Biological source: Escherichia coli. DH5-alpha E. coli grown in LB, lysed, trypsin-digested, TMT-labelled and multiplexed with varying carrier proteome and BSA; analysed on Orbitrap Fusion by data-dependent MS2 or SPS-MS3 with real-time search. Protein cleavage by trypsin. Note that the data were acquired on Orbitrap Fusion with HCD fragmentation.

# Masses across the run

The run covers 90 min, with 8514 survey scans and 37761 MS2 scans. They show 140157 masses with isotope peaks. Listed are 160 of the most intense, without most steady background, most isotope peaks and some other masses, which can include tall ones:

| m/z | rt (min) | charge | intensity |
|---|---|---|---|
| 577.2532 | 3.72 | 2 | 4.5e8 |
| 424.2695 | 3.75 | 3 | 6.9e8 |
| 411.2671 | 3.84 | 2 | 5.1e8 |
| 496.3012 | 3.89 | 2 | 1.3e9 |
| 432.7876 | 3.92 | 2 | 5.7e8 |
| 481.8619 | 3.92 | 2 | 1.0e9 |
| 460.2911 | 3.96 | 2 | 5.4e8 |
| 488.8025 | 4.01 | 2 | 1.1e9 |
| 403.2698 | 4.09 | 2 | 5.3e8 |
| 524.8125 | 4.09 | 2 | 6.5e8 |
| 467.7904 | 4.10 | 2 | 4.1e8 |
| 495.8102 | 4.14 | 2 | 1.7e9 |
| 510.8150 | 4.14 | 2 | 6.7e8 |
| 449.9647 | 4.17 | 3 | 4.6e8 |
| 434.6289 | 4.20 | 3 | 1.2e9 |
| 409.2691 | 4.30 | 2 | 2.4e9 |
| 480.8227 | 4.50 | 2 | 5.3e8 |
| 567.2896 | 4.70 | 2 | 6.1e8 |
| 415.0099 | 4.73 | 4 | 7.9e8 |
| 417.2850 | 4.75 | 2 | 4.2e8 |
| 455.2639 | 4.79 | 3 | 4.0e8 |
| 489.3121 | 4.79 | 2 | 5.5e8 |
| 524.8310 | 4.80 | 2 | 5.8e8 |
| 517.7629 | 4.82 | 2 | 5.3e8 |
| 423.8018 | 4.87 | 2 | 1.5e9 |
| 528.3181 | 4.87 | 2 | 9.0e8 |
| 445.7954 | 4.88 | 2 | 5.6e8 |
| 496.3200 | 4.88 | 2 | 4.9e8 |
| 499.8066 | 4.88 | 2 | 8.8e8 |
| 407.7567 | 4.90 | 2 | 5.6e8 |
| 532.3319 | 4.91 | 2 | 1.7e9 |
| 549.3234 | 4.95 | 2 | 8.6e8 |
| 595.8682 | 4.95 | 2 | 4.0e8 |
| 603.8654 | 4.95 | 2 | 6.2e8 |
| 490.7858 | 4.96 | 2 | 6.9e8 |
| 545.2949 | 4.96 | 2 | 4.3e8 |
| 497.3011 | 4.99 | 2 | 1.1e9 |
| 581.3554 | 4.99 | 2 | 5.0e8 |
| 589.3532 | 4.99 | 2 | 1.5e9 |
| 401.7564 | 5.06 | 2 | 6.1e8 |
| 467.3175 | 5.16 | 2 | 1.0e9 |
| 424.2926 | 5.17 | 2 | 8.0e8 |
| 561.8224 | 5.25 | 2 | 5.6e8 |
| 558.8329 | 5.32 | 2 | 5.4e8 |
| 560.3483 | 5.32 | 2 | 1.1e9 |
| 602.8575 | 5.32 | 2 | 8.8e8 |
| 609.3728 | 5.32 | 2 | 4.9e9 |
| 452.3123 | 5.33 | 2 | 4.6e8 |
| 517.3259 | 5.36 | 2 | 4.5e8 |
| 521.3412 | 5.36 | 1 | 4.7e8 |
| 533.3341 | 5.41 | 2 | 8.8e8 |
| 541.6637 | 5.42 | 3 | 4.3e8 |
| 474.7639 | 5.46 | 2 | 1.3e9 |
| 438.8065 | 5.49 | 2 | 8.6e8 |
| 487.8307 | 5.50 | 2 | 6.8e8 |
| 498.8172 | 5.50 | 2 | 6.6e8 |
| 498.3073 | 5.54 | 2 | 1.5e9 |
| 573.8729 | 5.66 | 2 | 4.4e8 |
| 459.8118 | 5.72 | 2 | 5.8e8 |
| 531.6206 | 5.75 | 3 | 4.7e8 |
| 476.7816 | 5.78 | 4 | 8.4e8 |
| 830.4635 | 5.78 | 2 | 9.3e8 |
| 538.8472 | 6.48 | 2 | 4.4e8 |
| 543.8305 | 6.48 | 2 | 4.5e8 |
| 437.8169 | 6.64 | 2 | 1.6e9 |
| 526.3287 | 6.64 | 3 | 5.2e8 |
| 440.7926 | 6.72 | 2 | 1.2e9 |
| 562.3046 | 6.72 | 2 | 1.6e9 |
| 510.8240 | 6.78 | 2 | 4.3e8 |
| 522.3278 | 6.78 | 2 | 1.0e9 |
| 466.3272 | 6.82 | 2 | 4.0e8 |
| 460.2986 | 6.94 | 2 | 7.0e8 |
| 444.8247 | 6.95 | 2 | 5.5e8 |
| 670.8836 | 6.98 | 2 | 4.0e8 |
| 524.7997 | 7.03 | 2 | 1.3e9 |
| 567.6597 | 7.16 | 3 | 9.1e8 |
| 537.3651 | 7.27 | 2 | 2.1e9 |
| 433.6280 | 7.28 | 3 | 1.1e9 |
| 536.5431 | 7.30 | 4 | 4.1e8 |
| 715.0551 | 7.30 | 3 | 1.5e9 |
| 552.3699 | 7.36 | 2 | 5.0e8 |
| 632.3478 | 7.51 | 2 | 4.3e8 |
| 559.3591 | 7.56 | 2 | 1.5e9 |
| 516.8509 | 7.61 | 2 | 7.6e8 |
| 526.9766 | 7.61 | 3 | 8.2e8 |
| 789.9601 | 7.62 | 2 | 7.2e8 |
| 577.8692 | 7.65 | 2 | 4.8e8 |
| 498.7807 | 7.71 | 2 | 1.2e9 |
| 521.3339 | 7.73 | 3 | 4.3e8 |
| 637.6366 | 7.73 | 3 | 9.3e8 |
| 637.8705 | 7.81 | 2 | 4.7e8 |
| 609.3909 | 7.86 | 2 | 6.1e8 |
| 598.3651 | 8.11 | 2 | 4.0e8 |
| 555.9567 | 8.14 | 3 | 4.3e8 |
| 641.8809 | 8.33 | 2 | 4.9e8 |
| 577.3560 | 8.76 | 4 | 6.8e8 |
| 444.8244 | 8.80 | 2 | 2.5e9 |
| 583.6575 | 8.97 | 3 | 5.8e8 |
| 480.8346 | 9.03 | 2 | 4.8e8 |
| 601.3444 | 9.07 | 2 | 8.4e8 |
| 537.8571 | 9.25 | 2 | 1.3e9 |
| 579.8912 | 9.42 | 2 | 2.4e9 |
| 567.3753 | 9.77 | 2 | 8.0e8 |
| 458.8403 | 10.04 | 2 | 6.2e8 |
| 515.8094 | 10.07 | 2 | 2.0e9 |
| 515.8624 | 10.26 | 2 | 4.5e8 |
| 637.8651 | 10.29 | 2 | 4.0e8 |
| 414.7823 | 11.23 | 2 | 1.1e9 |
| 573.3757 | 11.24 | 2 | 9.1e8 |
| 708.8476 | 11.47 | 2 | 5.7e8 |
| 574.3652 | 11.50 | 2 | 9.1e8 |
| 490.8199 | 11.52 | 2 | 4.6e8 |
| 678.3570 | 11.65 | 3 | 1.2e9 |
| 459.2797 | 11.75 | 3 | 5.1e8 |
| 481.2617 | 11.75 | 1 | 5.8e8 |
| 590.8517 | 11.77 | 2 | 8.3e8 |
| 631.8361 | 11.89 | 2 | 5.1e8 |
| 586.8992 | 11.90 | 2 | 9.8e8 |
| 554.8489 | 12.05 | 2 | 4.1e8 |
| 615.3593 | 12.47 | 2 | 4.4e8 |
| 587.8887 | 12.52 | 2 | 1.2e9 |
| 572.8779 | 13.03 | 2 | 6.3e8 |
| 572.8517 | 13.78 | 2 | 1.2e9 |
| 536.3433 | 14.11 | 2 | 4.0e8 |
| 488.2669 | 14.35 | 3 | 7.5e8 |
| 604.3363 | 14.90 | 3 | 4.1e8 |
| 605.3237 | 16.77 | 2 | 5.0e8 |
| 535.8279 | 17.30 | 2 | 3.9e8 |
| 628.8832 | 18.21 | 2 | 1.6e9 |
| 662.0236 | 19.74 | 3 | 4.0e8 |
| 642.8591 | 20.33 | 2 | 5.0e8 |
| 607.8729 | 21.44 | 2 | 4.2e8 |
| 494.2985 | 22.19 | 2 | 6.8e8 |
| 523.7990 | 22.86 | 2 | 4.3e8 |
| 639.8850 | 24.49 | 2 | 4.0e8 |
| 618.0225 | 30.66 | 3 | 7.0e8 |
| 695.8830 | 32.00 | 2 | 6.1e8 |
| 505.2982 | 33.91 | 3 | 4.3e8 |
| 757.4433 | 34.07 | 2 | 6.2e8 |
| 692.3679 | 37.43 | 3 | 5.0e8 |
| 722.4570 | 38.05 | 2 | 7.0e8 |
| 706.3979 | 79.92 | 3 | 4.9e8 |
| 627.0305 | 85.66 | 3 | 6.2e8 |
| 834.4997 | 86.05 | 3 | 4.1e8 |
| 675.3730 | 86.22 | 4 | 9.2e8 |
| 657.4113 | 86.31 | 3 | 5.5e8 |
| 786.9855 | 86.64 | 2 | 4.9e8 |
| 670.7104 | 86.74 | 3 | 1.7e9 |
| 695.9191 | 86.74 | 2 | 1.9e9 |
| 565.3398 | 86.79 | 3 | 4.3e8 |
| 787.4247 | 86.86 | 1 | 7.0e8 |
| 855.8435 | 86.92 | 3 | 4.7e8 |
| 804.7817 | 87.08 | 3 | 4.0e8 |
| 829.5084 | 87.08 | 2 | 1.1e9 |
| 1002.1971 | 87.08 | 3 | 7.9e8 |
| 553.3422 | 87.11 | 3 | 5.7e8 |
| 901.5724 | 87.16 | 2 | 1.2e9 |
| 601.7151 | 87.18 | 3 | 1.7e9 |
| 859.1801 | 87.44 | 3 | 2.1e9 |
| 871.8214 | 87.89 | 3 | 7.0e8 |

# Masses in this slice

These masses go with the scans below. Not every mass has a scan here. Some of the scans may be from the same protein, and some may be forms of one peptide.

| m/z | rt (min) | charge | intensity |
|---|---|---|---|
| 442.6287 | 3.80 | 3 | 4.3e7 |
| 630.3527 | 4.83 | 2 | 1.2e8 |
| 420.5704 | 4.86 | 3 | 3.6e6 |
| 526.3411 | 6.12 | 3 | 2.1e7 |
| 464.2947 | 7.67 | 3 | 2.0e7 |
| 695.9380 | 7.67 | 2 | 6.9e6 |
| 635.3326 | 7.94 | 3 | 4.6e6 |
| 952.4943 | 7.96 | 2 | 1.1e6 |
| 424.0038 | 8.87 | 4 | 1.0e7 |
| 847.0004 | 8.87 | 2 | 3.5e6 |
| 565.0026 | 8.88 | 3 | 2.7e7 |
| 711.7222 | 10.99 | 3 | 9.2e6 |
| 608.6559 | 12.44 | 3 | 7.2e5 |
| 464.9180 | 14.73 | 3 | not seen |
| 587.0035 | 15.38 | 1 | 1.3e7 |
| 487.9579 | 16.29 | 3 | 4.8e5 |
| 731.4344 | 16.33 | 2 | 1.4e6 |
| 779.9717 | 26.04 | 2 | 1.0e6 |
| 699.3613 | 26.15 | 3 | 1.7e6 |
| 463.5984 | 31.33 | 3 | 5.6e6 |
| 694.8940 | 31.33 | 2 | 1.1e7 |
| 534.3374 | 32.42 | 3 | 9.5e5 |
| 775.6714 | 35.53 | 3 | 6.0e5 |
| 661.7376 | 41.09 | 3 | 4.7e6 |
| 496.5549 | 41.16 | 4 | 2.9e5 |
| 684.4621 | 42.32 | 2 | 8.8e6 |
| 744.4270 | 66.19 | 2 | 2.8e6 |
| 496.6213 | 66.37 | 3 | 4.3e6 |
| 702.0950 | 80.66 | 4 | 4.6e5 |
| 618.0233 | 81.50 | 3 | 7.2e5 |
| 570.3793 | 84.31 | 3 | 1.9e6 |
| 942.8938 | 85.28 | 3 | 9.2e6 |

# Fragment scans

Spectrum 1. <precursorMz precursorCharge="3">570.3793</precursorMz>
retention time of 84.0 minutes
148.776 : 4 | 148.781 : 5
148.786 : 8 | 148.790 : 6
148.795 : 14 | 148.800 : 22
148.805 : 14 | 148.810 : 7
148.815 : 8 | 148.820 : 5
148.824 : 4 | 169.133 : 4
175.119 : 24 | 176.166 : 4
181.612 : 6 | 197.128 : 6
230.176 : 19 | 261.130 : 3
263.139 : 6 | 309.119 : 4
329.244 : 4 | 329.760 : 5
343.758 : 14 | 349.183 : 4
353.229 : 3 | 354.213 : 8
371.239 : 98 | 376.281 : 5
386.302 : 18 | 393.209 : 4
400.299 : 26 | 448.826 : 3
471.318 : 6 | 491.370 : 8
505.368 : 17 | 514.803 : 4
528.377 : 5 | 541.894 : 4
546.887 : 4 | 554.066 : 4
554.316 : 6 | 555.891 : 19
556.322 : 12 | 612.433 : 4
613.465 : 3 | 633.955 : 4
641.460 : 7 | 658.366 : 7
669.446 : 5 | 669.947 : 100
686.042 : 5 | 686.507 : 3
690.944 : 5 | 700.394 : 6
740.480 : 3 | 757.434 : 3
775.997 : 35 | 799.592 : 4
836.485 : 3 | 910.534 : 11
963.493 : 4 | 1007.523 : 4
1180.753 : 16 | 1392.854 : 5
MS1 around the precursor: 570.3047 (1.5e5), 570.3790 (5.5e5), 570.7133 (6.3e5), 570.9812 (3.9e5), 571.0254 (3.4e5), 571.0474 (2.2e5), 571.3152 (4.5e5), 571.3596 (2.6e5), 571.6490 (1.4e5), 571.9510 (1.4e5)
Leading candidate: [TMT6plex]-VK[TMT6plex]LPLTLDPVR
Conf.: near certain, 99%
Peak identities: y1+ at 175.119 | b1+ at 329.244 | b2++ at 343.758 | y3-NH3+ at 354.213 | y3+ at 371.239 | b3++ at 400.299 | b4++ at 448.826 | b5++ at 505.368 | b6-H2O++ at 546.887 | b6++ at 555.891 | b7++ at 612.433 | b8++ at 669.947 | b2+ at 686.507 | y10++ at 690.944 | y6+ at 700.394 | b3+ at 799.592 | y8+ at 910.534

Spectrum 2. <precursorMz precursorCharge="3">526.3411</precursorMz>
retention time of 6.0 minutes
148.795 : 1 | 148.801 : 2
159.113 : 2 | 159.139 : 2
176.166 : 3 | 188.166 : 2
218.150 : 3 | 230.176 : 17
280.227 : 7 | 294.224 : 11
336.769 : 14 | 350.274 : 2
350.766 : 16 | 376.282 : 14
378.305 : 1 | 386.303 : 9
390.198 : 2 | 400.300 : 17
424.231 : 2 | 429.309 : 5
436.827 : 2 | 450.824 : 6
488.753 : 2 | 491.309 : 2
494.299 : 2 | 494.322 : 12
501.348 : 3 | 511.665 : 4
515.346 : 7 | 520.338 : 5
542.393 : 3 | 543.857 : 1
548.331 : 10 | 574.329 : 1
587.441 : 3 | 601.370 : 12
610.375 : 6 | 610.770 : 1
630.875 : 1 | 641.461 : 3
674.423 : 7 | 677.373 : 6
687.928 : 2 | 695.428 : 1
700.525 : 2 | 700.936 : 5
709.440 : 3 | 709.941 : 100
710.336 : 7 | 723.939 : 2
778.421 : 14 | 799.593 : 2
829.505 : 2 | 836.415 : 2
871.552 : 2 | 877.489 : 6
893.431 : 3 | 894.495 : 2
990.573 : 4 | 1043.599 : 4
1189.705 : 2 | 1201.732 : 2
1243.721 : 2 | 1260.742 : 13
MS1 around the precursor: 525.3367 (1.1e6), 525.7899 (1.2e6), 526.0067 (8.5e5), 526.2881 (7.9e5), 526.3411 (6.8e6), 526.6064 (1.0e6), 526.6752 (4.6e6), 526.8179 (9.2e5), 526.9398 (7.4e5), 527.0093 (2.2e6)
Leading candidate: [TMT6plex]-K[TMT6plex]IVTEGDK[TMT6plex]
Conf.: near certain, 99%
Peak identities: b1++ at 294.224 | b2++ at 350.766 | y1+ at 376.282 | b3++ at 400.300 | b4++ at 450.824 | y2+ at 491.309 | b5++ at 515.346 | parent-H2O+++ at 520.338 | b6++ at 543.857 | y3+ at 548.331 | b1+ at 587.441 | b7++ at 601.370 | y4+ at 677.373 | b2+ at 700.525 | y5+ at 778.421 | b3+ at 799.593 | y6+ at 877.489 | y7+ at 990.573 | b7+ at 1201.732

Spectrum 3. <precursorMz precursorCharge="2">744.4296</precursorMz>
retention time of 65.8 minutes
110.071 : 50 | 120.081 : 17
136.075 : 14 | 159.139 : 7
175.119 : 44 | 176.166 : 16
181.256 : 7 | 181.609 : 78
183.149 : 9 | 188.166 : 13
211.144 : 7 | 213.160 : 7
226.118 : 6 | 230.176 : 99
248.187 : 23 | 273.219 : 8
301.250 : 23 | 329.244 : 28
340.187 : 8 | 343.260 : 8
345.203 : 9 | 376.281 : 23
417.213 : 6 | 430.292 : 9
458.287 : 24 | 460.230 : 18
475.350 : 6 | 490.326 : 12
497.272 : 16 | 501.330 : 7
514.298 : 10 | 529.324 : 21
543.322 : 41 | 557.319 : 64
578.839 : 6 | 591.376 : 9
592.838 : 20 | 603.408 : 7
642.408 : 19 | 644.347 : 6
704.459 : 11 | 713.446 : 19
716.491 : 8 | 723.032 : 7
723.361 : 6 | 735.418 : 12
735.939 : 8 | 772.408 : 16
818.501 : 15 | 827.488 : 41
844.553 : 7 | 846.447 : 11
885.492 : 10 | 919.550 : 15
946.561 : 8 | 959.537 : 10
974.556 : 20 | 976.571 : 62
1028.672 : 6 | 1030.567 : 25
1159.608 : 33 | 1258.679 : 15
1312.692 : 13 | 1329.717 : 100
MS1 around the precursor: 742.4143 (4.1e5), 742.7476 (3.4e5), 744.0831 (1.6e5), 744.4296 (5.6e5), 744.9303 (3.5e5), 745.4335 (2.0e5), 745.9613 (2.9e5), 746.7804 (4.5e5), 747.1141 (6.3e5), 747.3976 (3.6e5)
Leading candidate: [TMT6plex]-VEALANFPIER
Conf.: near certain, 99%
Peak identities: F immonium at 120.081 | y1+ at 175.119 | a1+ at 301.250 | b1+ at 329.244 | int. PIE at 340.187 | a2+ at 430.292 | b2+ at 458.287 | y4-NH3+ at 497.272 | a3+ at 501.330 | y4+ at 514.298 | b3+ at 529.324 | b4+ at 642.408 | y5-NH3+ at 644.347 | b5+ at 713.446 | parent-H2O++ at 735.418 | b6+ at 827.488 | y7+ at 846.447 | a7+ at 946.561 | y8+ at 959.537 | b7+ at 974.556 | y9+ at 1030.567 | y10+ at 1159.608

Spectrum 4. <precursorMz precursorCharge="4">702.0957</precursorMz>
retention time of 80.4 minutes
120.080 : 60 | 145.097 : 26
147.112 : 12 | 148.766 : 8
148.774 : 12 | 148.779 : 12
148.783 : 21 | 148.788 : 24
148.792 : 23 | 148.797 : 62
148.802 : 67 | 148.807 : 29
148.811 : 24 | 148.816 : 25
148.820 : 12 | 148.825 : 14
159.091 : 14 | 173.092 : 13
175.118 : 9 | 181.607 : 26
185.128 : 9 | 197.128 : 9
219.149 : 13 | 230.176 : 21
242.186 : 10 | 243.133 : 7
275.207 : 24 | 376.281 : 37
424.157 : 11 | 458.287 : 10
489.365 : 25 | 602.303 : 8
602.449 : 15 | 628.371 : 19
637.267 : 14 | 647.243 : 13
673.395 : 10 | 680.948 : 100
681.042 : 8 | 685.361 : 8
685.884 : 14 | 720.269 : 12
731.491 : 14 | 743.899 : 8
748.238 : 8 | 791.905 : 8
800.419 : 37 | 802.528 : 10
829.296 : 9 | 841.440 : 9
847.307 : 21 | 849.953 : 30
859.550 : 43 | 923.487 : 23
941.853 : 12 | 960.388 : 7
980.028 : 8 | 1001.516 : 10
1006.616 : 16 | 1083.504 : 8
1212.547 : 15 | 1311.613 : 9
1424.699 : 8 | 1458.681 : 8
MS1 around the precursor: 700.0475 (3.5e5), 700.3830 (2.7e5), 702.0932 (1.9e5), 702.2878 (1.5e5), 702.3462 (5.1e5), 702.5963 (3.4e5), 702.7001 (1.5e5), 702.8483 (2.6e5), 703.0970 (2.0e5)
Leading candidate: no peptide assigned

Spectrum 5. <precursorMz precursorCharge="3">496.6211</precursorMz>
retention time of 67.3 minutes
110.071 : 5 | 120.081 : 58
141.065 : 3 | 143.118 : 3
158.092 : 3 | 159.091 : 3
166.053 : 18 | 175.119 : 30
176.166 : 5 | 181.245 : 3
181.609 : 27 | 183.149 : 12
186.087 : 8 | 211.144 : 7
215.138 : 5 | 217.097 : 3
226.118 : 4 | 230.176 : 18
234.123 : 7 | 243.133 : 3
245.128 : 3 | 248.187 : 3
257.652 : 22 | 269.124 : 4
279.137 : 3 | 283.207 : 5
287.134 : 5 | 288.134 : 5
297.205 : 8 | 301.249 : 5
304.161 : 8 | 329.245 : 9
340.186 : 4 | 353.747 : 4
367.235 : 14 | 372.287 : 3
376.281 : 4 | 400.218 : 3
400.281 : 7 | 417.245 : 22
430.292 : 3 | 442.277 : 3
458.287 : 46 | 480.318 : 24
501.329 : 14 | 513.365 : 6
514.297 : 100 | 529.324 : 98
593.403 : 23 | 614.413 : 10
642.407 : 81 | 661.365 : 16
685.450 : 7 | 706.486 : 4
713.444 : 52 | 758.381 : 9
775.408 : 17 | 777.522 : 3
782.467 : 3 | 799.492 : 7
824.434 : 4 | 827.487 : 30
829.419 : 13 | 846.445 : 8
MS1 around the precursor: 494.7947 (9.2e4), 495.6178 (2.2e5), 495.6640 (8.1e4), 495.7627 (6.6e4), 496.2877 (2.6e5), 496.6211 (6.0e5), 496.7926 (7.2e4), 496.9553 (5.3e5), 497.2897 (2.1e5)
The same neutral mass as scan 3, in a different charge state, but 2 min later. Shared peaks include that scan's b4+, b5+, b6+, y1+, y4+ and y7+.
Leading candidate: [TMT6plex]-VEALANFPIER
Conf.: near certain, 99%
Peak identities: F immonium at 120.081 | y1-NH3+ at 158.092 | y1+ at 175.119 | int. PI-CO at 183.149 | int. AN at 186.087 | int. PI at 211.144 | int. IE-CO at 215.138 | int. IE at 243.133 | int. FP at 245.128 | y4++ at 257.652 | y2-NH3+ at 287.134 | y2+ at 304.161 | int. PIE at 340.186 | y3-NH3+ at 400.218 | y3+ at 417.245 | y4+ at 514.297 | b4+ at 642.407 | y5+ at 661.365 | b5+ at 713.444 | y6-NH3+ at 758.381 | y6+ at 775.408 | b6+ at 827.487 | y7-NH3+ at 829.419 | y7+ at 846.445

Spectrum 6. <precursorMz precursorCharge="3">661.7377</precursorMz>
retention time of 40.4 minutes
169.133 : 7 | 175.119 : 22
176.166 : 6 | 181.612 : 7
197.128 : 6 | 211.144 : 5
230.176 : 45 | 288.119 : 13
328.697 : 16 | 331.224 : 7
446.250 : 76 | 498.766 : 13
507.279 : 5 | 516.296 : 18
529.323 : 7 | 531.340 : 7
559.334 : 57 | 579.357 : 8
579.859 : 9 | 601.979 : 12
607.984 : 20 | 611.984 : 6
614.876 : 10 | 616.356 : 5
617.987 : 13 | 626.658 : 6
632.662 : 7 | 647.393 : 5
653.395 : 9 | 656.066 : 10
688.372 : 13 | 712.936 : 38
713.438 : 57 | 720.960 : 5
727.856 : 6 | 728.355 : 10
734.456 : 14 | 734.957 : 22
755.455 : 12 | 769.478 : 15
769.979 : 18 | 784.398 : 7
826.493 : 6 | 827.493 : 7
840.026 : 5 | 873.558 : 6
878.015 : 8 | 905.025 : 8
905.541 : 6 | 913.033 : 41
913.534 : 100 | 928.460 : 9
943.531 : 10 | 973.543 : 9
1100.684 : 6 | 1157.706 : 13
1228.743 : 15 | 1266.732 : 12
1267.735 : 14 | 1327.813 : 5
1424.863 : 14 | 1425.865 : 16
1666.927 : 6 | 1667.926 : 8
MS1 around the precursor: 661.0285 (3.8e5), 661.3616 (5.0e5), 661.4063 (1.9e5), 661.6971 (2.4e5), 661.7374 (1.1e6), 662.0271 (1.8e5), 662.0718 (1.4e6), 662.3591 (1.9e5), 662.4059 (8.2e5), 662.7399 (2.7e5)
Leading candidate: [TMT6plex]-TDIPVAGGAVK[TMT6plex]PLMR
Conf.: near certain, 99%
Peak identities: y1+ at 175.119 | b1+ at 331.224 | b2+ at 446.250 | y4+ at 516.296 | a3+ at 531.340 | b3+ at 559.334 | y9++ at 579.357 | y9++ 13C at 579.859 | y10++ at 614.876 | parent-NH3+++ at 656.066 | y12++ at 712.936 | y12++ 13C at 713.438 | b11++ at 734.456 | b11++ 13C at 734.957 | b5+ at 755.455 | y13++ at 769.478 | y13++ 13C at 769.979 | b6+ at 826.493 | y5+ at 873.558 | y8+ at 1100.684 | y9+ at 1157.706 | y10+ at 1228.743 | y11+ at 1327.813 | y12+ at 1424.863 | y12+ 13C at 1425.865

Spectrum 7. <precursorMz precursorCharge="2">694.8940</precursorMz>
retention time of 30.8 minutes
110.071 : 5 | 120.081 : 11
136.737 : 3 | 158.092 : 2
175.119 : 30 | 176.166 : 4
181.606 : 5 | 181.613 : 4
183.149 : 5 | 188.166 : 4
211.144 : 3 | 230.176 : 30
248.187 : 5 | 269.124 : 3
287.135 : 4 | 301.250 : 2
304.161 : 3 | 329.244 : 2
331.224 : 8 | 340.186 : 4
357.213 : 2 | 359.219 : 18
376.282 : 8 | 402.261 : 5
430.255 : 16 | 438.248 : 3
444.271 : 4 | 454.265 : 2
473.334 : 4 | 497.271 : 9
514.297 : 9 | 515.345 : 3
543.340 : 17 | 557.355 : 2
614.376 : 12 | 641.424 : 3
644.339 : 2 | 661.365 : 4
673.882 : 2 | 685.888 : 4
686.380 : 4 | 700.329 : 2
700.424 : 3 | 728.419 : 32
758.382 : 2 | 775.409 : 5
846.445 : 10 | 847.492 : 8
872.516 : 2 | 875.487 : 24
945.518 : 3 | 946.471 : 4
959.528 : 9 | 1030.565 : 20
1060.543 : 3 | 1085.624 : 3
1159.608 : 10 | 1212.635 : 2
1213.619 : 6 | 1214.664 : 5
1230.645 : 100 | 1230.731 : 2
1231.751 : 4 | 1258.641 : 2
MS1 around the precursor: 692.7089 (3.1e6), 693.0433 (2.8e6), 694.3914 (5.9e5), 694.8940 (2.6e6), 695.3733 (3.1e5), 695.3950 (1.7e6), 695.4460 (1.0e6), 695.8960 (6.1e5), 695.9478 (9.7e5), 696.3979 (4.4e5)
Relative to scan 5, the neutral mass is about 99.07 Da lighter. Recurring here: scan 5's y1+, y2+, y4+, y5+, y6+ and y7+. Moved by the same mass: scan 5's b4+ to 543.340 (b3+ here), b5+ to 614.376 (b4+ here), b6+ to 728.419 (b5+ here).
Leading candidate: [TMT6plex]-EALANFPIER
Conf.: near certain, 99%
Peak identities: F immonium at 120.081 | y1-NH3+ at 158.092 | y1+ at 175.119 | int. PI-CO at 183.149 | int. PI at 211.144 | y2-NH3+ at 287.135 | y2+ at 304.161 | a1+ at 331.224 | int. PIE at 340.186 | b1+ at 359.219 | a2+ at 402.261 | b2+ at 430.255 | y4-NH3+ at 497.271 | y4+ at 514.297 | a3+ at 515.345 | b3+ at 543.340 | b4+ at 614.376 | y5-NH3+ at 644.339 | y5+ at 661.365 | parent-H2O++ at 685.888 | parent-NH3++ at 686.380 | a5+ at 700.424 | b5+ at 728.419 | y6-NH3+ at 758.382 | y6+ at 775.409 | y7+ at 846.445 | a6+ at 847.492 | b6+ at 875.487 | y8+ at 959.528 | y9+ at 1030.565 | b8+ at 1085.624 | b9+ at 1214.664

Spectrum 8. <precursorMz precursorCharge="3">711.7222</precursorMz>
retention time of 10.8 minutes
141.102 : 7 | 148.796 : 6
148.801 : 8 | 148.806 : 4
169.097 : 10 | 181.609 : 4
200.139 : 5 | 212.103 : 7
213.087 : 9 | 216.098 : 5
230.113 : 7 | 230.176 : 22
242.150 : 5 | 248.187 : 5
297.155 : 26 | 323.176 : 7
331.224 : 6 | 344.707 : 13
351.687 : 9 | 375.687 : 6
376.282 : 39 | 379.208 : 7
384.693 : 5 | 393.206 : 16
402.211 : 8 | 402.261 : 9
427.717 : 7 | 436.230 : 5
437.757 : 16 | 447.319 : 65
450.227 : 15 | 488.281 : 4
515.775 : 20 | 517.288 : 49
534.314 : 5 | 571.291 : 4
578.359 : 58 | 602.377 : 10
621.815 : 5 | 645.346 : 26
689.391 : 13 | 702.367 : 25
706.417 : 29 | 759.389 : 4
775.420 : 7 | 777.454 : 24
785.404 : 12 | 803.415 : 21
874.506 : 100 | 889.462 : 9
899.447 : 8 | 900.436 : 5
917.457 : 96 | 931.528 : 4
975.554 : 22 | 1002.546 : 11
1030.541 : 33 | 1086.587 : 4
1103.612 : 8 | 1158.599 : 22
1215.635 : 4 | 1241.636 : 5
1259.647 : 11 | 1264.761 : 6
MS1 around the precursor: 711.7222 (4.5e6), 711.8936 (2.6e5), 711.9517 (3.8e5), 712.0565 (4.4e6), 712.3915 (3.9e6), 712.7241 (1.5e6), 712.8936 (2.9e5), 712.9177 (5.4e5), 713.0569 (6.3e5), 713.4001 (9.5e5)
Leading candidate: [TMT6plex]-TADQGTNIQTPAQMAK[TMT6plex]
Conf.: near certain, 99%
Peak identities: int. PA-CO at 141.102 | int. PA at 169.097 | int. QT-H2O at 212.103 | int. TN at 216.098 | int. QT at 230.113 | int. IQ at 242.150 | int. PAQ at 297.155 | b1+ at 331.224 | y1+ at 376.282 | b2+ at 402.261 | y6++ at 437.757 | y2+ at 447.319 | y7++ at 488.281 | b3+ at 517.288 | y3+ at 578.359 | b4+ at 645.346 | y4-NH3+ at 689.391 | b5+ at 702.367 | y4+ at 706.417 | a6+ at 775.420 | y5+ at 777.454 | b6-H2O+ at 785.404 | b6+ at 803.415 | y6+ at 874.506 | a7+ at 889.462 | b7-H2O+ at 899.447 | b7-NH3+ at 900.436 | b7+ at 917.457 | y7+ at 975.554 | a8+ at 1002.546 | b8+ at 1030.541 | y8-NH3+ at 1086.587 | y8+ at 1103.612 | b9+ at 1158.599 | b10-H2O+ at 1241.636 | b10+ at 1259.647

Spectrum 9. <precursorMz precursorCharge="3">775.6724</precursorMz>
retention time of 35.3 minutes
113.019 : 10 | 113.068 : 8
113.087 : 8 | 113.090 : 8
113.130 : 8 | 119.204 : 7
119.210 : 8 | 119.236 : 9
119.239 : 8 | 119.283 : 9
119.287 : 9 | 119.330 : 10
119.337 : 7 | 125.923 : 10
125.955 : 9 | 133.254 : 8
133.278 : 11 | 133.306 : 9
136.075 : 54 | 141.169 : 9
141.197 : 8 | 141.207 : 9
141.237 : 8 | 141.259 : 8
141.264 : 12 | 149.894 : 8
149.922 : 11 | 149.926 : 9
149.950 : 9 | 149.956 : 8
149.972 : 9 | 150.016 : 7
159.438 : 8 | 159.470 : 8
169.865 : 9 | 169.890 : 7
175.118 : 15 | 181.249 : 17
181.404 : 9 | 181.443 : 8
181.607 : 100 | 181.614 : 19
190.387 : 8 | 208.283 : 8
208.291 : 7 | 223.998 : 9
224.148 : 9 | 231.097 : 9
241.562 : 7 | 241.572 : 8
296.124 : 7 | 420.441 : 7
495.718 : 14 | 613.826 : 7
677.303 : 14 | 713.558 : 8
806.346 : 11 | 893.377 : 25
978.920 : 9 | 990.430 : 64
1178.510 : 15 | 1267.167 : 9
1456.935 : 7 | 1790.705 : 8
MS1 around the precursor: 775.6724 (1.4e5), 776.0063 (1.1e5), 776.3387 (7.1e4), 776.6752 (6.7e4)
Leading candidate: none found

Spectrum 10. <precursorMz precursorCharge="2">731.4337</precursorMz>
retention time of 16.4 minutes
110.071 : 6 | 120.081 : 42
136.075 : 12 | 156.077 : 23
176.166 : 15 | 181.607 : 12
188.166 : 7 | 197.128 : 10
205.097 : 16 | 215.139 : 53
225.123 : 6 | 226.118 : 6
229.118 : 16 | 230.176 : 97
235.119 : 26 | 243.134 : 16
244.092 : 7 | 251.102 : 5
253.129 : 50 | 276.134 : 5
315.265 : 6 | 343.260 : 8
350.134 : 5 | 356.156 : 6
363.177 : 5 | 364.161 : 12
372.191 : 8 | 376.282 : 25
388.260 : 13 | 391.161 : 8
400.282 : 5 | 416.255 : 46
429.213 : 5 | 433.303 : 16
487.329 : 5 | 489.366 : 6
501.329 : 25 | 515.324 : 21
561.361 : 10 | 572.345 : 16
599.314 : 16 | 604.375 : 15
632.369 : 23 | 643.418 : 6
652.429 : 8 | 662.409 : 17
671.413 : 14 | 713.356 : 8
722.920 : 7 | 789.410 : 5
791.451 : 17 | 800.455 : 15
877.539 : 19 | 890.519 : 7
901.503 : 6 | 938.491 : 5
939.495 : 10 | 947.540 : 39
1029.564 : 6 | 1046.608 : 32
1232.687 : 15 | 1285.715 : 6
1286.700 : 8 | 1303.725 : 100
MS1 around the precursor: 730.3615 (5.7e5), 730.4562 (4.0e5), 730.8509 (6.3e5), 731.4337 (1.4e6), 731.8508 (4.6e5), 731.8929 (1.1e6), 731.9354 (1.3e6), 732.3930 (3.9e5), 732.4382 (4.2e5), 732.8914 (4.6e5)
Leading candidate: [TMT6plex]-WVGVETQGK[TMT6plex]
Conf.: near certain, 99%
Peak identities: y1+ at 376.282 | a1+ at 388.260 | b1+ at 416.255 | y2+ at 433.303 | a2+ at 487.329 | b2+ at 515.324 | y3+ at 561.361 | b3+ at 572.345 | a4+ at 643.418 | y4+ at 662.409 | b4+ at 671.413 | parent-NH3++ at 722.920 | y5+ at 791.451 | b5+ at 800.455 | y6+ at 890.519 | b6+ at 901.503 | y7+ at 947.540 | b7+ at 1029.564 | y8+ at 1046.608

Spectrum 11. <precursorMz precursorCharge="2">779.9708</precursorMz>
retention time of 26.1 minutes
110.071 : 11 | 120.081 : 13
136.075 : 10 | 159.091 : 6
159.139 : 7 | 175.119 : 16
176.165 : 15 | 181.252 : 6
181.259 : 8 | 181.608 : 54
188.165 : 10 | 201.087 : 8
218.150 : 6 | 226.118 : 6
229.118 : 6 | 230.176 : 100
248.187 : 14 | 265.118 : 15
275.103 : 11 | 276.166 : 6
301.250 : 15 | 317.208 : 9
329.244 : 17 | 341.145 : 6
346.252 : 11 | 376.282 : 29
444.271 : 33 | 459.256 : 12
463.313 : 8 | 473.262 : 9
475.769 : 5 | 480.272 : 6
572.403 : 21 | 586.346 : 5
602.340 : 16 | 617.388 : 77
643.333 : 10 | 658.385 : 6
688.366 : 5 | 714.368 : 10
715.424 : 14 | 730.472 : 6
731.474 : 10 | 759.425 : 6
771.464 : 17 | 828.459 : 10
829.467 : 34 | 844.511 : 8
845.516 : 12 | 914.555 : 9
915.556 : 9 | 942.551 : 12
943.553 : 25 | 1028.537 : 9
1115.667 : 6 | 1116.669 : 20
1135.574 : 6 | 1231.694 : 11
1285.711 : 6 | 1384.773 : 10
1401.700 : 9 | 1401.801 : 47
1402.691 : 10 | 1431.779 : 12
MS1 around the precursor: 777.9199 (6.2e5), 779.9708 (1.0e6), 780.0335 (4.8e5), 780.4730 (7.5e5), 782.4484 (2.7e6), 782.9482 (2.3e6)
Leading candidate: [TMT6plex]-VDGTINLPGSK[TMT6plex]
Conf.: near certain, 99%
Peak identities: a1+ at 301.250 | b1+ at 329.244 | y1+ at 376.282 | b2+ at 444.271 | y2+ at 463.313 | b4+ at 602.340 | y4+ at 617.388 | b5+ at 715.424 | y5+ at 730.472 | parent-NH3++ at 771.464 | b6+ at 829.467 | y6+ at 844.511 | a7+ at 914.555 | a7+ 13C at 915.556 | b7+ at 942.551 | y9+ at 1115.667

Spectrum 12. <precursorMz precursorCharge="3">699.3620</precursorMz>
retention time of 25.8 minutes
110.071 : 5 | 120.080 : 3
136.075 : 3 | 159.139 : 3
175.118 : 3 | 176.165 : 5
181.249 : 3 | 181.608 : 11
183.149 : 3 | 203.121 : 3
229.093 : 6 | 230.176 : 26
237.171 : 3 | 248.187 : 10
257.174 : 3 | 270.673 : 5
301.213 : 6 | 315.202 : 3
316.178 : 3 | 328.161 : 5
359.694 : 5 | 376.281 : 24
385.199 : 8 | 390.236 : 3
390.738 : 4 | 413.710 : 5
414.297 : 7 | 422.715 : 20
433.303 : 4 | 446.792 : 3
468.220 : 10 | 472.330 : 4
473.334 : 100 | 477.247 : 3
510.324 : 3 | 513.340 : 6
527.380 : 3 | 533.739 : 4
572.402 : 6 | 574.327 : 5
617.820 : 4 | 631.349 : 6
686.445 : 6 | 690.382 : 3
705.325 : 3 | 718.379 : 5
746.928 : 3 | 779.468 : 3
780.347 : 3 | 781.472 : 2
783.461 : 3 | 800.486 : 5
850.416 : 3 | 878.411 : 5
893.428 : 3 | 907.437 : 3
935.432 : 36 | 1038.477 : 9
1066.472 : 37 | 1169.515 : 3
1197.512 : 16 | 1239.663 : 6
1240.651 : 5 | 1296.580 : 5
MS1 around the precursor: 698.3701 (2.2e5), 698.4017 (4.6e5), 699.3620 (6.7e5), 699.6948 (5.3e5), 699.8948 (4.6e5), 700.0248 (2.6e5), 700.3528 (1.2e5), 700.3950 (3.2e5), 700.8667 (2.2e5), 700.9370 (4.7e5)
Leading candidate: [TMT6plex]-AIC[Carbamidomethyl]GSC[Carbamidomethyl]GMMVNNVPK[TMT6plex]
Conf.: near certain, 99%
Peak identities: y2++ at 237.171 | b1+ at 301.213 | y1+ at 376.281 | b2+ at 414.297 | y2+ at 473.334 | y3+ at 572.402 | b3+ at 574.327 | b4+ at 631.349 | y4+ at 686.445 | a5+ at 690.382 | b5+ at 718.379 | y5-NH3+ at 783.461 | y5+ at 800.486 | a6+ at 850.416 | b6+ at 878.411 | a7+ at 907.437 | b7+ at 935.432 | a8+ at 1038.477 | b8+ at 1066.472 | b9+ at 1197.512 | b10+ at 1296.580

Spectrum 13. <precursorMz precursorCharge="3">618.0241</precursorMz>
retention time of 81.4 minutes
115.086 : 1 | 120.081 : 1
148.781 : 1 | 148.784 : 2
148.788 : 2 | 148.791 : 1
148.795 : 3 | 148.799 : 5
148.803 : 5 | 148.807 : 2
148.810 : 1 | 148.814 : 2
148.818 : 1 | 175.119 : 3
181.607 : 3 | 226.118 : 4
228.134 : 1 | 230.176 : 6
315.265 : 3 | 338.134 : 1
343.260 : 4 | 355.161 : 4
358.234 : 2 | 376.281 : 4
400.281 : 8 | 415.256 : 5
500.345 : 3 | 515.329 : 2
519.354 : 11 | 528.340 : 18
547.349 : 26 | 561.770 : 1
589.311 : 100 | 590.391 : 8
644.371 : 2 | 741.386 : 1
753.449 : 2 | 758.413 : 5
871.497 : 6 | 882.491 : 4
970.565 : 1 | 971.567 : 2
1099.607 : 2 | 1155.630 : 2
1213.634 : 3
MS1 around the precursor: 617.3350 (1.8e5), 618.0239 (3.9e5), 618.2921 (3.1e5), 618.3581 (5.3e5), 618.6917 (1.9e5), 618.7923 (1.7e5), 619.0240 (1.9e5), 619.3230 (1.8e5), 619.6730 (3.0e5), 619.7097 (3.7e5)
Leading candidate: unidentified

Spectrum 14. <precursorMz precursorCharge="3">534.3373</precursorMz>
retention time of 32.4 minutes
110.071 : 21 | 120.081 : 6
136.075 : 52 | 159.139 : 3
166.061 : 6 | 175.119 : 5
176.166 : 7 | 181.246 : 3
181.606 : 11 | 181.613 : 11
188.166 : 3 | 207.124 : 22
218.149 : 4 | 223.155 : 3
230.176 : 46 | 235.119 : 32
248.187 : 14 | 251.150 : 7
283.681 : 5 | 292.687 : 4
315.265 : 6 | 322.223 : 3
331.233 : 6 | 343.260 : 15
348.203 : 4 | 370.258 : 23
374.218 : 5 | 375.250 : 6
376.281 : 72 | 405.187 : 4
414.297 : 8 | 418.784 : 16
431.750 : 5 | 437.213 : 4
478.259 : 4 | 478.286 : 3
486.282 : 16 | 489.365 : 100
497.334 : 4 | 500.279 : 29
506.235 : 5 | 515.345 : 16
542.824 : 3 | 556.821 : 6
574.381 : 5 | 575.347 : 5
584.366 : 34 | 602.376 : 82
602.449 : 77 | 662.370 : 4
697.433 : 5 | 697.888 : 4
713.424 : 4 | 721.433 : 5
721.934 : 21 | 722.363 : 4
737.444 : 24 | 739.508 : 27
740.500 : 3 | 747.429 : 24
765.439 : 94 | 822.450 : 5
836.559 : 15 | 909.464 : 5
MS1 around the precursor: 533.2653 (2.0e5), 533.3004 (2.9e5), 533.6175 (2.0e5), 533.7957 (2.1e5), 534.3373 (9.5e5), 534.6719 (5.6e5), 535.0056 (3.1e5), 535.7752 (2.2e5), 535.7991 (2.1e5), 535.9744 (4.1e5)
Leading candidate: [TMT6plex]-IATSYPHLLK[TMT6plex]
Conf.: near certain, 99%
Peak identities: H immonium at 110.071 | Y immonium at 136.075 | int. PH-CO at 207.124 | int. HL-CO at 223.155 | int. PH at 235.119 | int. HL at 251.150 | a1+ at 315.265 | b1+ at 343.260 | int. PHL at 348.203 | y4++ at 370.258 | y1+ at 376.281 | b2+ at 414.297 | y5++ at 418.784 | y2+ at 489.365 | b3-H2O+ at 497.334 | b7++ at 500.279 | b3+ at 515.345 | b8++ at 556.821 | a4+ at 574.381 | b4-H2O+ at 584.366 | b4+ at 602.376 | y3+ at 602.449 | a5+ at 737.444 | y4+ at 739.508 | b5-H2O+ at 747.429 | b5+ at 765.439 | y5+ at 836.559

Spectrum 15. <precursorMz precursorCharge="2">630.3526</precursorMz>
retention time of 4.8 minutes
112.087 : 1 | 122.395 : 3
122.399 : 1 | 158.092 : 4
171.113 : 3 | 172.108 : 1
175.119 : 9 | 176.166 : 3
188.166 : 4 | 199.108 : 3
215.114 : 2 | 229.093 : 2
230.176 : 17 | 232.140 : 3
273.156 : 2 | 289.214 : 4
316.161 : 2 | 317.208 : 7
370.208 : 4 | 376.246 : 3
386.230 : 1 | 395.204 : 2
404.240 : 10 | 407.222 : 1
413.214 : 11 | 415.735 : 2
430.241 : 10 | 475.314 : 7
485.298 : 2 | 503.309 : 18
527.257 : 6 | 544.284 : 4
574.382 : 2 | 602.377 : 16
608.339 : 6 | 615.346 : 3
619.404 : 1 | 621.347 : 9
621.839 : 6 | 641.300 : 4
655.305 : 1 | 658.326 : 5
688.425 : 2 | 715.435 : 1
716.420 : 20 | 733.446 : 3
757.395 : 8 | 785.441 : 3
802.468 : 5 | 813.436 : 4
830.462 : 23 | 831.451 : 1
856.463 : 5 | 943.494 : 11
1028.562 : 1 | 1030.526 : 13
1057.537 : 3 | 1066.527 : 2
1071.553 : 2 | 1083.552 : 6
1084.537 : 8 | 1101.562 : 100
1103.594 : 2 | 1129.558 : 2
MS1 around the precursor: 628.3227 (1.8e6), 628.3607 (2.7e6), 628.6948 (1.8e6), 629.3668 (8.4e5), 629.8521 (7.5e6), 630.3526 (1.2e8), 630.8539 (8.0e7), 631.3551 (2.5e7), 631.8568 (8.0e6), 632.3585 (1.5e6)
Leading candidate: [TMT6plex]-SSVVNNPTGR
Conf.: near certain, 99%
Peak identities: R-NH3 immonium at 112.087 | y1-NH3+ at 158.092 | int. PT-CO at 171.113 | y1+ at 175.119 | int. PT at 199.108 | y2-NH3+ at 215.114 | int. NN at 229.093 | y2+ at 232.140 | y3-NH3+ at 316.161 | y4-NH3+ at 413.214 | y4+ at 430.241 | y5-NH3+ at 527.257 | y5+ at 544.284 | b4+ at 602.377 | parent-H2O++ at 621.347 | parent-NH3++ at 621.839 | y6-NH3+ at 641.300 | y6+ at 658.326 | b5+ at 716.420 | y7+ at 757.395 | b6-NH3+ at 813.436 | b6+ at 830.462 | y8+ at 856.463 | y9+ at 943.494 | b8+ at 1028.562

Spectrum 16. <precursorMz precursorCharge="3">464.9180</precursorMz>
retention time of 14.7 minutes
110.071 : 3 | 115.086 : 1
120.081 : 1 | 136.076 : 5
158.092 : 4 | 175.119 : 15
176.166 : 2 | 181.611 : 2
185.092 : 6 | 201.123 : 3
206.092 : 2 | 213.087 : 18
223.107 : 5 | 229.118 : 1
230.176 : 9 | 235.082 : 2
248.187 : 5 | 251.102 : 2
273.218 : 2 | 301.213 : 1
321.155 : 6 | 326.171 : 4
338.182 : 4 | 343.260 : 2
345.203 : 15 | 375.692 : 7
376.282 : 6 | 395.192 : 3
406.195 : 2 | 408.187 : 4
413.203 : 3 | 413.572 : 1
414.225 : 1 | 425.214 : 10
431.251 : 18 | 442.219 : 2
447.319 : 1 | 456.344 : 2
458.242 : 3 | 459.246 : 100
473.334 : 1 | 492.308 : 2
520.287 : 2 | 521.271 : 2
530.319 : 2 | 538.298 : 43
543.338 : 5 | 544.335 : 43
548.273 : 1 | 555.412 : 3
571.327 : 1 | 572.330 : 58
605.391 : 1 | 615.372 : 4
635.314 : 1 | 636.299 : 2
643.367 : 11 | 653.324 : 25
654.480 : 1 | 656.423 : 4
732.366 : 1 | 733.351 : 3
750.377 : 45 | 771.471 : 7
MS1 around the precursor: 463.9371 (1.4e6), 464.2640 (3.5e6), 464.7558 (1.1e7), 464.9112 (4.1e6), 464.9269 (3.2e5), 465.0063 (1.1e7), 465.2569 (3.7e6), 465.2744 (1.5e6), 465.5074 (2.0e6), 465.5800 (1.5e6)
Leading candidate: [TMT6plex]-DNLAPDLSYR
Conf.: near certain, 99%
Peak identities: Y immonium at 136.076 | y1-NH3+ at 158.092 | y1+ at 175.119 | int. PD-CO at 185.092 | int. LS at 201.123 | int. PD at 213.087 | int. SY-CO at 223.107 | int. DL at 229.118 | int. SY at 251.102 | y2-NH3+ at 321.155 | int. PDL at 326.171 | y2+ at 338.182 | y6++ at 375.692 | y3-NH3+ at 408.187 | int. PDLS at 413.203 | y3+ at 425.214 | y4-H2O+ at 520.287 | y4-NH3+ at 521.271 | y4+ at 538.298 | b3+ at 572.330 | y5-H2O+ at 635.314 | y5-NH3+ at 636.299 | b4+ at 643.367 | y5+ at 653.324 | y6-H2O+ at 732.366 | y6-NH3+ at 733.351 | y6+ at 750.377

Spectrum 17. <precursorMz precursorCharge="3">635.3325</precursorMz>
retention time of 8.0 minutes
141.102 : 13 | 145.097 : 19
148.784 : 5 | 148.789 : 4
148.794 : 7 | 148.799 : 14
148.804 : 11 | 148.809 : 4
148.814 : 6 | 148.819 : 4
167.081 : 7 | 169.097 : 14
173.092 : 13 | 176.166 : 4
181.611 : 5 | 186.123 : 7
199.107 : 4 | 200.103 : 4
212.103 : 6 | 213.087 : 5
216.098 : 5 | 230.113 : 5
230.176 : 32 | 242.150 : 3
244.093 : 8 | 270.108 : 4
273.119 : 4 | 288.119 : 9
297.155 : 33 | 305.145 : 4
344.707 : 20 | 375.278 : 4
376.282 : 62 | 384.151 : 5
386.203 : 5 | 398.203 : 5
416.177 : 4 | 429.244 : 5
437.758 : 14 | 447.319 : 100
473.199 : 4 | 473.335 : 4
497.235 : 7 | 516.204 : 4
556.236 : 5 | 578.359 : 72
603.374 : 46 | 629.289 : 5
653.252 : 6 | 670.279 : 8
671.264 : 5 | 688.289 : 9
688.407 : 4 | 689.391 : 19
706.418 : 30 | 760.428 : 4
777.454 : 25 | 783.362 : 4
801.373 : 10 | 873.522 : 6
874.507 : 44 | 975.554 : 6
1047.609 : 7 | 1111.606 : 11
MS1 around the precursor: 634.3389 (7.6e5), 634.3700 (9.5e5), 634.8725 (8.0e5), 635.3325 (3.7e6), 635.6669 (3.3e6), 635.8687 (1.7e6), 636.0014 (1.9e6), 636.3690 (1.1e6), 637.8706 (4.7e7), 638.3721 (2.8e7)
Compared with scan 8, this peptide measures about 229.17 Da lighter. Shared peaks include that scan's y1+, y2+, y3+, y4+, y5+, y6+, y6++ and y7+. Shifted by that mass: that scan's b2+ to 173.092, b3+ to 288.119, b4+ to 416.177, b5+ to 473.199, b7+ to 688.289.
Leading candidate: TADQGTNIQTPAQMAK[TMT6plex]
Conf.: near certain, 99%
Peak identities: int. PA-CO at 141.102 | a2+ at 145.097 | int. PA at 169.097 | b2+ at 173.092 | int. TP at 199.107 | int. AQ at 200.103 | int. QT-H2O at 212.103 | int. TN at 216.098 | int. QT at 230.113 | int. IQ at 242.150 | int. DQ at 244.093 | b3-H2O+ at 270.108 | int. GTN at 273.119 | b3+ at 288.119 | int. PAQ at 297.155 | y1+ at 376.282 | int. GTNI at 386.203 | int. QTPA at 398.203 | b4+ at 416.177 | y6-NH3++ at 429.244 | y6++ at 437.758 | y2+ at 447.319 | b5+ at 473.199 | b6-H2O+ at 556.236 | y3+ at 578.359 | b7-H2O+ at 670.279 | b7-NH3+ at 671.264 | b7+ at 688.289 | y4-H2O+ at 688.407 | y4-NH3+ at 689.391 | y4+ at 706.418 | y5-NH3+ at 760.428 | y5+ at 777.454 | b8-H2O+ at 783.362 | b8+ at 801.373 | y6+ at 874.507 | y7+ at 975.554

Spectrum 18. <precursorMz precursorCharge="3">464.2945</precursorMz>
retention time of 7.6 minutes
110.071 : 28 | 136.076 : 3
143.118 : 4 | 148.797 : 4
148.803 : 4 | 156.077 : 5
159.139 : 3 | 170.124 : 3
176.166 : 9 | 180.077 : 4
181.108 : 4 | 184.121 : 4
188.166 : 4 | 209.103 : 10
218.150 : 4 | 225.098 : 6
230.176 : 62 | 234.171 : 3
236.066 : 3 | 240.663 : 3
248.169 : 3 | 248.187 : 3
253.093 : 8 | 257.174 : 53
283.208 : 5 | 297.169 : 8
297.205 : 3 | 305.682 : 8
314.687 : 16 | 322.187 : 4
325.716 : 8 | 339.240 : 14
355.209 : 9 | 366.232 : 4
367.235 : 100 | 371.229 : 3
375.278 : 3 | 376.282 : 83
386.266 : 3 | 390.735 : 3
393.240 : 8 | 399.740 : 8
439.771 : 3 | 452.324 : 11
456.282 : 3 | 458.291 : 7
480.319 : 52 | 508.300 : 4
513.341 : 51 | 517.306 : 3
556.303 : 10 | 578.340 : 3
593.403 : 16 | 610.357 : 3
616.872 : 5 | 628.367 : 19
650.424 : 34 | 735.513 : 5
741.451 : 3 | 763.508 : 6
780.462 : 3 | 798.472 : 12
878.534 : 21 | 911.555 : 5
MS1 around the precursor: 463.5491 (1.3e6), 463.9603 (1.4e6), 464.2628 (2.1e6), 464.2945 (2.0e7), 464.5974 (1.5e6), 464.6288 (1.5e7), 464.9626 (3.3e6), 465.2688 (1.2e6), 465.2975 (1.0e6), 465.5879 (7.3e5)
Leading candidate: [TMT6plex]-HILGLDHK[TMT6plex]
Conf.: near certain, 99%
Peak identities: H immonium at 110.071 | b1++ at 184.121 | int. DH-CO at 225.098 | b2++ at 240.663 | int. DH at 253.093 | y2++ at 257.174 | b3++ at 297.205 | y3-H2O++ at 305.682 | y3++ at 314.687 | b4++ at 325.716 | a1+ at 339.240 | b1+ at 367.235 | y4++ at 371.229 | y1+ at 376.282 | y5-H2O++ at 390.735 | y5++ at 399.740 | b6++ at 439.771 | a2+ at 452.324 | y6++ at 456.282 | parent-H2O+++ at 458.291 | b2+ at 480.319 | b7++ at 508.300 | y2+ at 513.341 | b3+ at 593.403 | y3-H2O+ at 610.357 | y3+ at 628.367 | b4+ at 650.424 | a5+ at 735.513 | y4+ at 741.451 | b5+ at 763.508 | y5-H2O+ at 780.462 | y5+ at 798.472 | b6+ at 878.534 | y6+ at 911.555

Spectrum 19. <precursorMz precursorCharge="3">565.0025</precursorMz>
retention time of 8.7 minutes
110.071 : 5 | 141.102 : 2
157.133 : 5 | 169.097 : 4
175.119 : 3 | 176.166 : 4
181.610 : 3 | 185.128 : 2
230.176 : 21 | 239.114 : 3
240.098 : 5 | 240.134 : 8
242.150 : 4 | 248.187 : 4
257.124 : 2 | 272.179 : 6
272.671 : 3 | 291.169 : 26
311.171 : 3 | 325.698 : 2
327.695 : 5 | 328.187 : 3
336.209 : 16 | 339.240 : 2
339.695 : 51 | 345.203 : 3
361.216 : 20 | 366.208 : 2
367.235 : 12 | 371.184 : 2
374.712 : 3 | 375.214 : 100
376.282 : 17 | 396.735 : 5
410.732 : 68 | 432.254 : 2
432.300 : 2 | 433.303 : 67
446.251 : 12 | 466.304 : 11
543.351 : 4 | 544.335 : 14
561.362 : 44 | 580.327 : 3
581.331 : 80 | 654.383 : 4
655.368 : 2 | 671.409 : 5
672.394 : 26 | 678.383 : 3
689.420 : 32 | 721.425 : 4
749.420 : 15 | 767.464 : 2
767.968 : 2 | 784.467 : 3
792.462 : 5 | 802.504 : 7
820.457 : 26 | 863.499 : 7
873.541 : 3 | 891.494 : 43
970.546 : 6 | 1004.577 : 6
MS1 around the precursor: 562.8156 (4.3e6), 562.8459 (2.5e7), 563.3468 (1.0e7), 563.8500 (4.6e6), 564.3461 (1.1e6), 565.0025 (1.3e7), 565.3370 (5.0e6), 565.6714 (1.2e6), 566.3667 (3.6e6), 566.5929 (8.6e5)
Leading candidate: [TMT6plex]-HVDPAAAIQQGK[TMT6plex]
Conf.: near certain, 99%
Peak identities: H immonium at 110.071 | int. PA-CO at 141.102 | int. AI-CO at 157.133 | int. PA at 169.097 | int. AI at 185.128 | int. PAA at 240.134 | int. IQ at 242.150 | int. QQ at 257.124 | y3-NH3++ at 272.671 | b3++ at 291.169 | int. PAAA at 311.171 | a1+ at 339.240 | b4++ at 339.695 | b5-H2O++ at 366.208 | b1+ at 367.235 | b5++ at 375.214 | y1+ at 376.282 | b6++ at 410.732 | y2+ at 433.303 | b7++ at 446.251 | b2+ at 466.304 | y3-H2O+ at 543.351 | y3-NH3+ at 544.335 | y3+ at 561.362 | b3+ at 581.331 | y11-NH3++ at 655.368 | y4-H2O+ at 671.409 | y4-NH3+ at 672.394 | b4+ at 678.383 | y4+ at 689.420 | a5+ at 721.425 | b5+ at 749.420 | a6+ at 792.462 | y5+ at 802.504 | b6+ at 820.457 | a7+ at 863.499 | y6+ at 873.541 | b7+ at 891.494 | b8+ at 1004.577

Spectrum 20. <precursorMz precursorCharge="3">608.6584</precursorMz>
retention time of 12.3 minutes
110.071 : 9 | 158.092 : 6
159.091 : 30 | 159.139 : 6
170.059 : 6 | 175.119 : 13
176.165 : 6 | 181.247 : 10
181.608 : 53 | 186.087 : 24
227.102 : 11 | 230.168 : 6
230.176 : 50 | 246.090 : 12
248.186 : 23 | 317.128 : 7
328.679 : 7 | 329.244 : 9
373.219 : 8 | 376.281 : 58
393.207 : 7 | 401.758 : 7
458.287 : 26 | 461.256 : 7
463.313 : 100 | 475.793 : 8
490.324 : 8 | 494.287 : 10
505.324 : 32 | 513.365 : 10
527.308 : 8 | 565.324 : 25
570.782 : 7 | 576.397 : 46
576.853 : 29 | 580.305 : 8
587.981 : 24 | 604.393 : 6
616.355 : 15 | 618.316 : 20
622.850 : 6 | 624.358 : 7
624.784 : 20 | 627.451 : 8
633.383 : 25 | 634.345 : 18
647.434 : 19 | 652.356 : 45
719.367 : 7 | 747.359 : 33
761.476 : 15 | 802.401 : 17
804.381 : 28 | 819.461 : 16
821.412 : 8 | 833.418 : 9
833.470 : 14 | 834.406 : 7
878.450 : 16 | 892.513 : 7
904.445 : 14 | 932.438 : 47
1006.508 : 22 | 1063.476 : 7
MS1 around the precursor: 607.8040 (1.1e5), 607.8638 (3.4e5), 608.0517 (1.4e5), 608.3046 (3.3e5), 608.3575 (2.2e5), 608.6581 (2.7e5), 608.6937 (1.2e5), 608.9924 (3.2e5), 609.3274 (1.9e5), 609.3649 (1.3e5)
Leading candidate: [TMT6plex]-VEC[Carbamidomethyl]EGQMNALSK[TMT6plex]
Conf.: near certain, 99%
Peak identities: int. GQM at 317.128 | b1+ at 329.244 | y1+ at 376.281 | b2+ at 458.287 | y2+ at 463.313 | y3+ at 576.397 | b3+ at 618.316 | y4+ at 647.434 | a4+ at 719.367 | b4+ at 747.359 | y5+ at 761.476 | b5+ at 804.381 | y6+ at 892.513 | a6+ at 904.445 | b6+ at 932.438 | b7+ at 1063.476

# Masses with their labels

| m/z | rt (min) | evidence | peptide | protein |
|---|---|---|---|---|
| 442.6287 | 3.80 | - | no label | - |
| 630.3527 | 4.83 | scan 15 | [TMT6plex]-SSVVNNPTGR | sra |
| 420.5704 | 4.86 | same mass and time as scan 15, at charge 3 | [TMT6plex]-SSVVNNPTGR | sra |
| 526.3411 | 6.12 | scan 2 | [TMT6plex]-K[TMT6plex]IVTEGDK[TMT6plex] | sra |
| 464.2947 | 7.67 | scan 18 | [TMT6plex]-HILGLDHK[TMT6plex] | sra |
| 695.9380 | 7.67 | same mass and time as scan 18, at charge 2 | [TMT6plex]-HILGLDHK[TMT6plex] | sra |
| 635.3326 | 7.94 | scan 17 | TADQGTNIQTPAQMAK[TMT6plex] | frdB |
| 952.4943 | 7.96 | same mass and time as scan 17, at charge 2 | TADQGTNIQTPAQMAK[TMT6plex] | frdB |
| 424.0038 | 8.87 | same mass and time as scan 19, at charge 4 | [TMT6plex]-HVDPAAAIQQGK[TMT6plex] | frdB |
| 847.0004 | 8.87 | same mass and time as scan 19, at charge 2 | [TMT6plex]-HVDPAAAIQQGK[TMT6plex] | frdB |
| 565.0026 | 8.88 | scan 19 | [TMT6plex]-HVDPAAAIQQGK[TMT6plex] | frdB |
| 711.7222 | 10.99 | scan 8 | [TMT6plex]-TADQGTNIQTPAQMAK[TMT6plex] | frdB |
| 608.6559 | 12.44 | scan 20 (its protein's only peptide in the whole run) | [TMT6plex]-VEC[Carbamidomethyl]EGQMNALSK[TMT6plex] | dnaC (rests on one peptide) |
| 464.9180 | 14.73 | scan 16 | [TMT6plex]-DNLAPDLSYR | frdB |
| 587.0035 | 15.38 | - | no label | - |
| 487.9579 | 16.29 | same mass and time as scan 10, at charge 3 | [TMT6plex]-WVGVETQGK[TMT6plex] | rihA |
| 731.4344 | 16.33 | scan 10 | [TMT6plex]-WVGVETQGK[TMT6plex] | rihA |
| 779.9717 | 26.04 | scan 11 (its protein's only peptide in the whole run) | [TMT6plex]-VDGTINLPGSK[TMT6plex] | aroA (rests on one peptide) |
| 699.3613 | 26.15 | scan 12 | [TMT6plex]-AIC[Carbamidomethyl]GSC[Carbamidomethyl]GMMVNNVPK[TMT6plex] | frdB |
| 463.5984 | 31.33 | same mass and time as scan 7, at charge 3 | [TMT6plex]-EALANFPIER | frdB |
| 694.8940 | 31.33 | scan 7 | [TMT6plex]-EALANFPIER | frdB |
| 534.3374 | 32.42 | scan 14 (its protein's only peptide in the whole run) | [TMT6plex]-IATSYPHLLK[TMT6plex] | hisG (rests on one peptide) |
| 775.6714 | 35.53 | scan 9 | no label | - |
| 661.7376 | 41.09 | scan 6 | [TMT6plex]-TDIPVAGGAVK[TMT6plex]PLMR | rihA |
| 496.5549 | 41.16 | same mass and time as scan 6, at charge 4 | [TMT6plex]-TDIPVAGGAVK[TMT6plex]PLMR | rihA |
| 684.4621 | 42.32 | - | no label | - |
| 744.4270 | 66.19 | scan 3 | [TMT6plex]-VEALANFPIER | frdB |
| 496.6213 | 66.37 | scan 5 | [TMT6plex]-VEALANFPIER | frdB |
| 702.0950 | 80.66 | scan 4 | no label | - |
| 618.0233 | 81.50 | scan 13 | no label | - |
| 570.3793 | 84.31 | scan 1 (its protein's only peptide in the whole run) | [TMT6plex]-VK[TMT6plex]LPLTLDPVR | yceD (rests on one peptide) |
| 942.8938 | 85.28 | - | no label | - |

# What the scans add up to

- Scans 2, 15 and 18: 3 peptides of Stationary-phase-induced ribosome-associated protein (sra, P68193). These scans cover residues 9-16 and 22-39 of its 45 residues.
- Scans 3, 5, 7, 8, 12, 16, 17 and 19: 6 peptides of Fumarate reductase iron-sulfur subunit (frdB, P0AC49). These scans cover residues 46-55, 61-75, 91-101, 127-142 and 218-229 of its 244 residues.
- Scans 6 and 10: 2 peptides of Pyrimidine-specific ribonucleoside hydrolase RihA (rihA, Q8XBL8). These scans cover residues 59-73 and 260-268 of its 311 residues.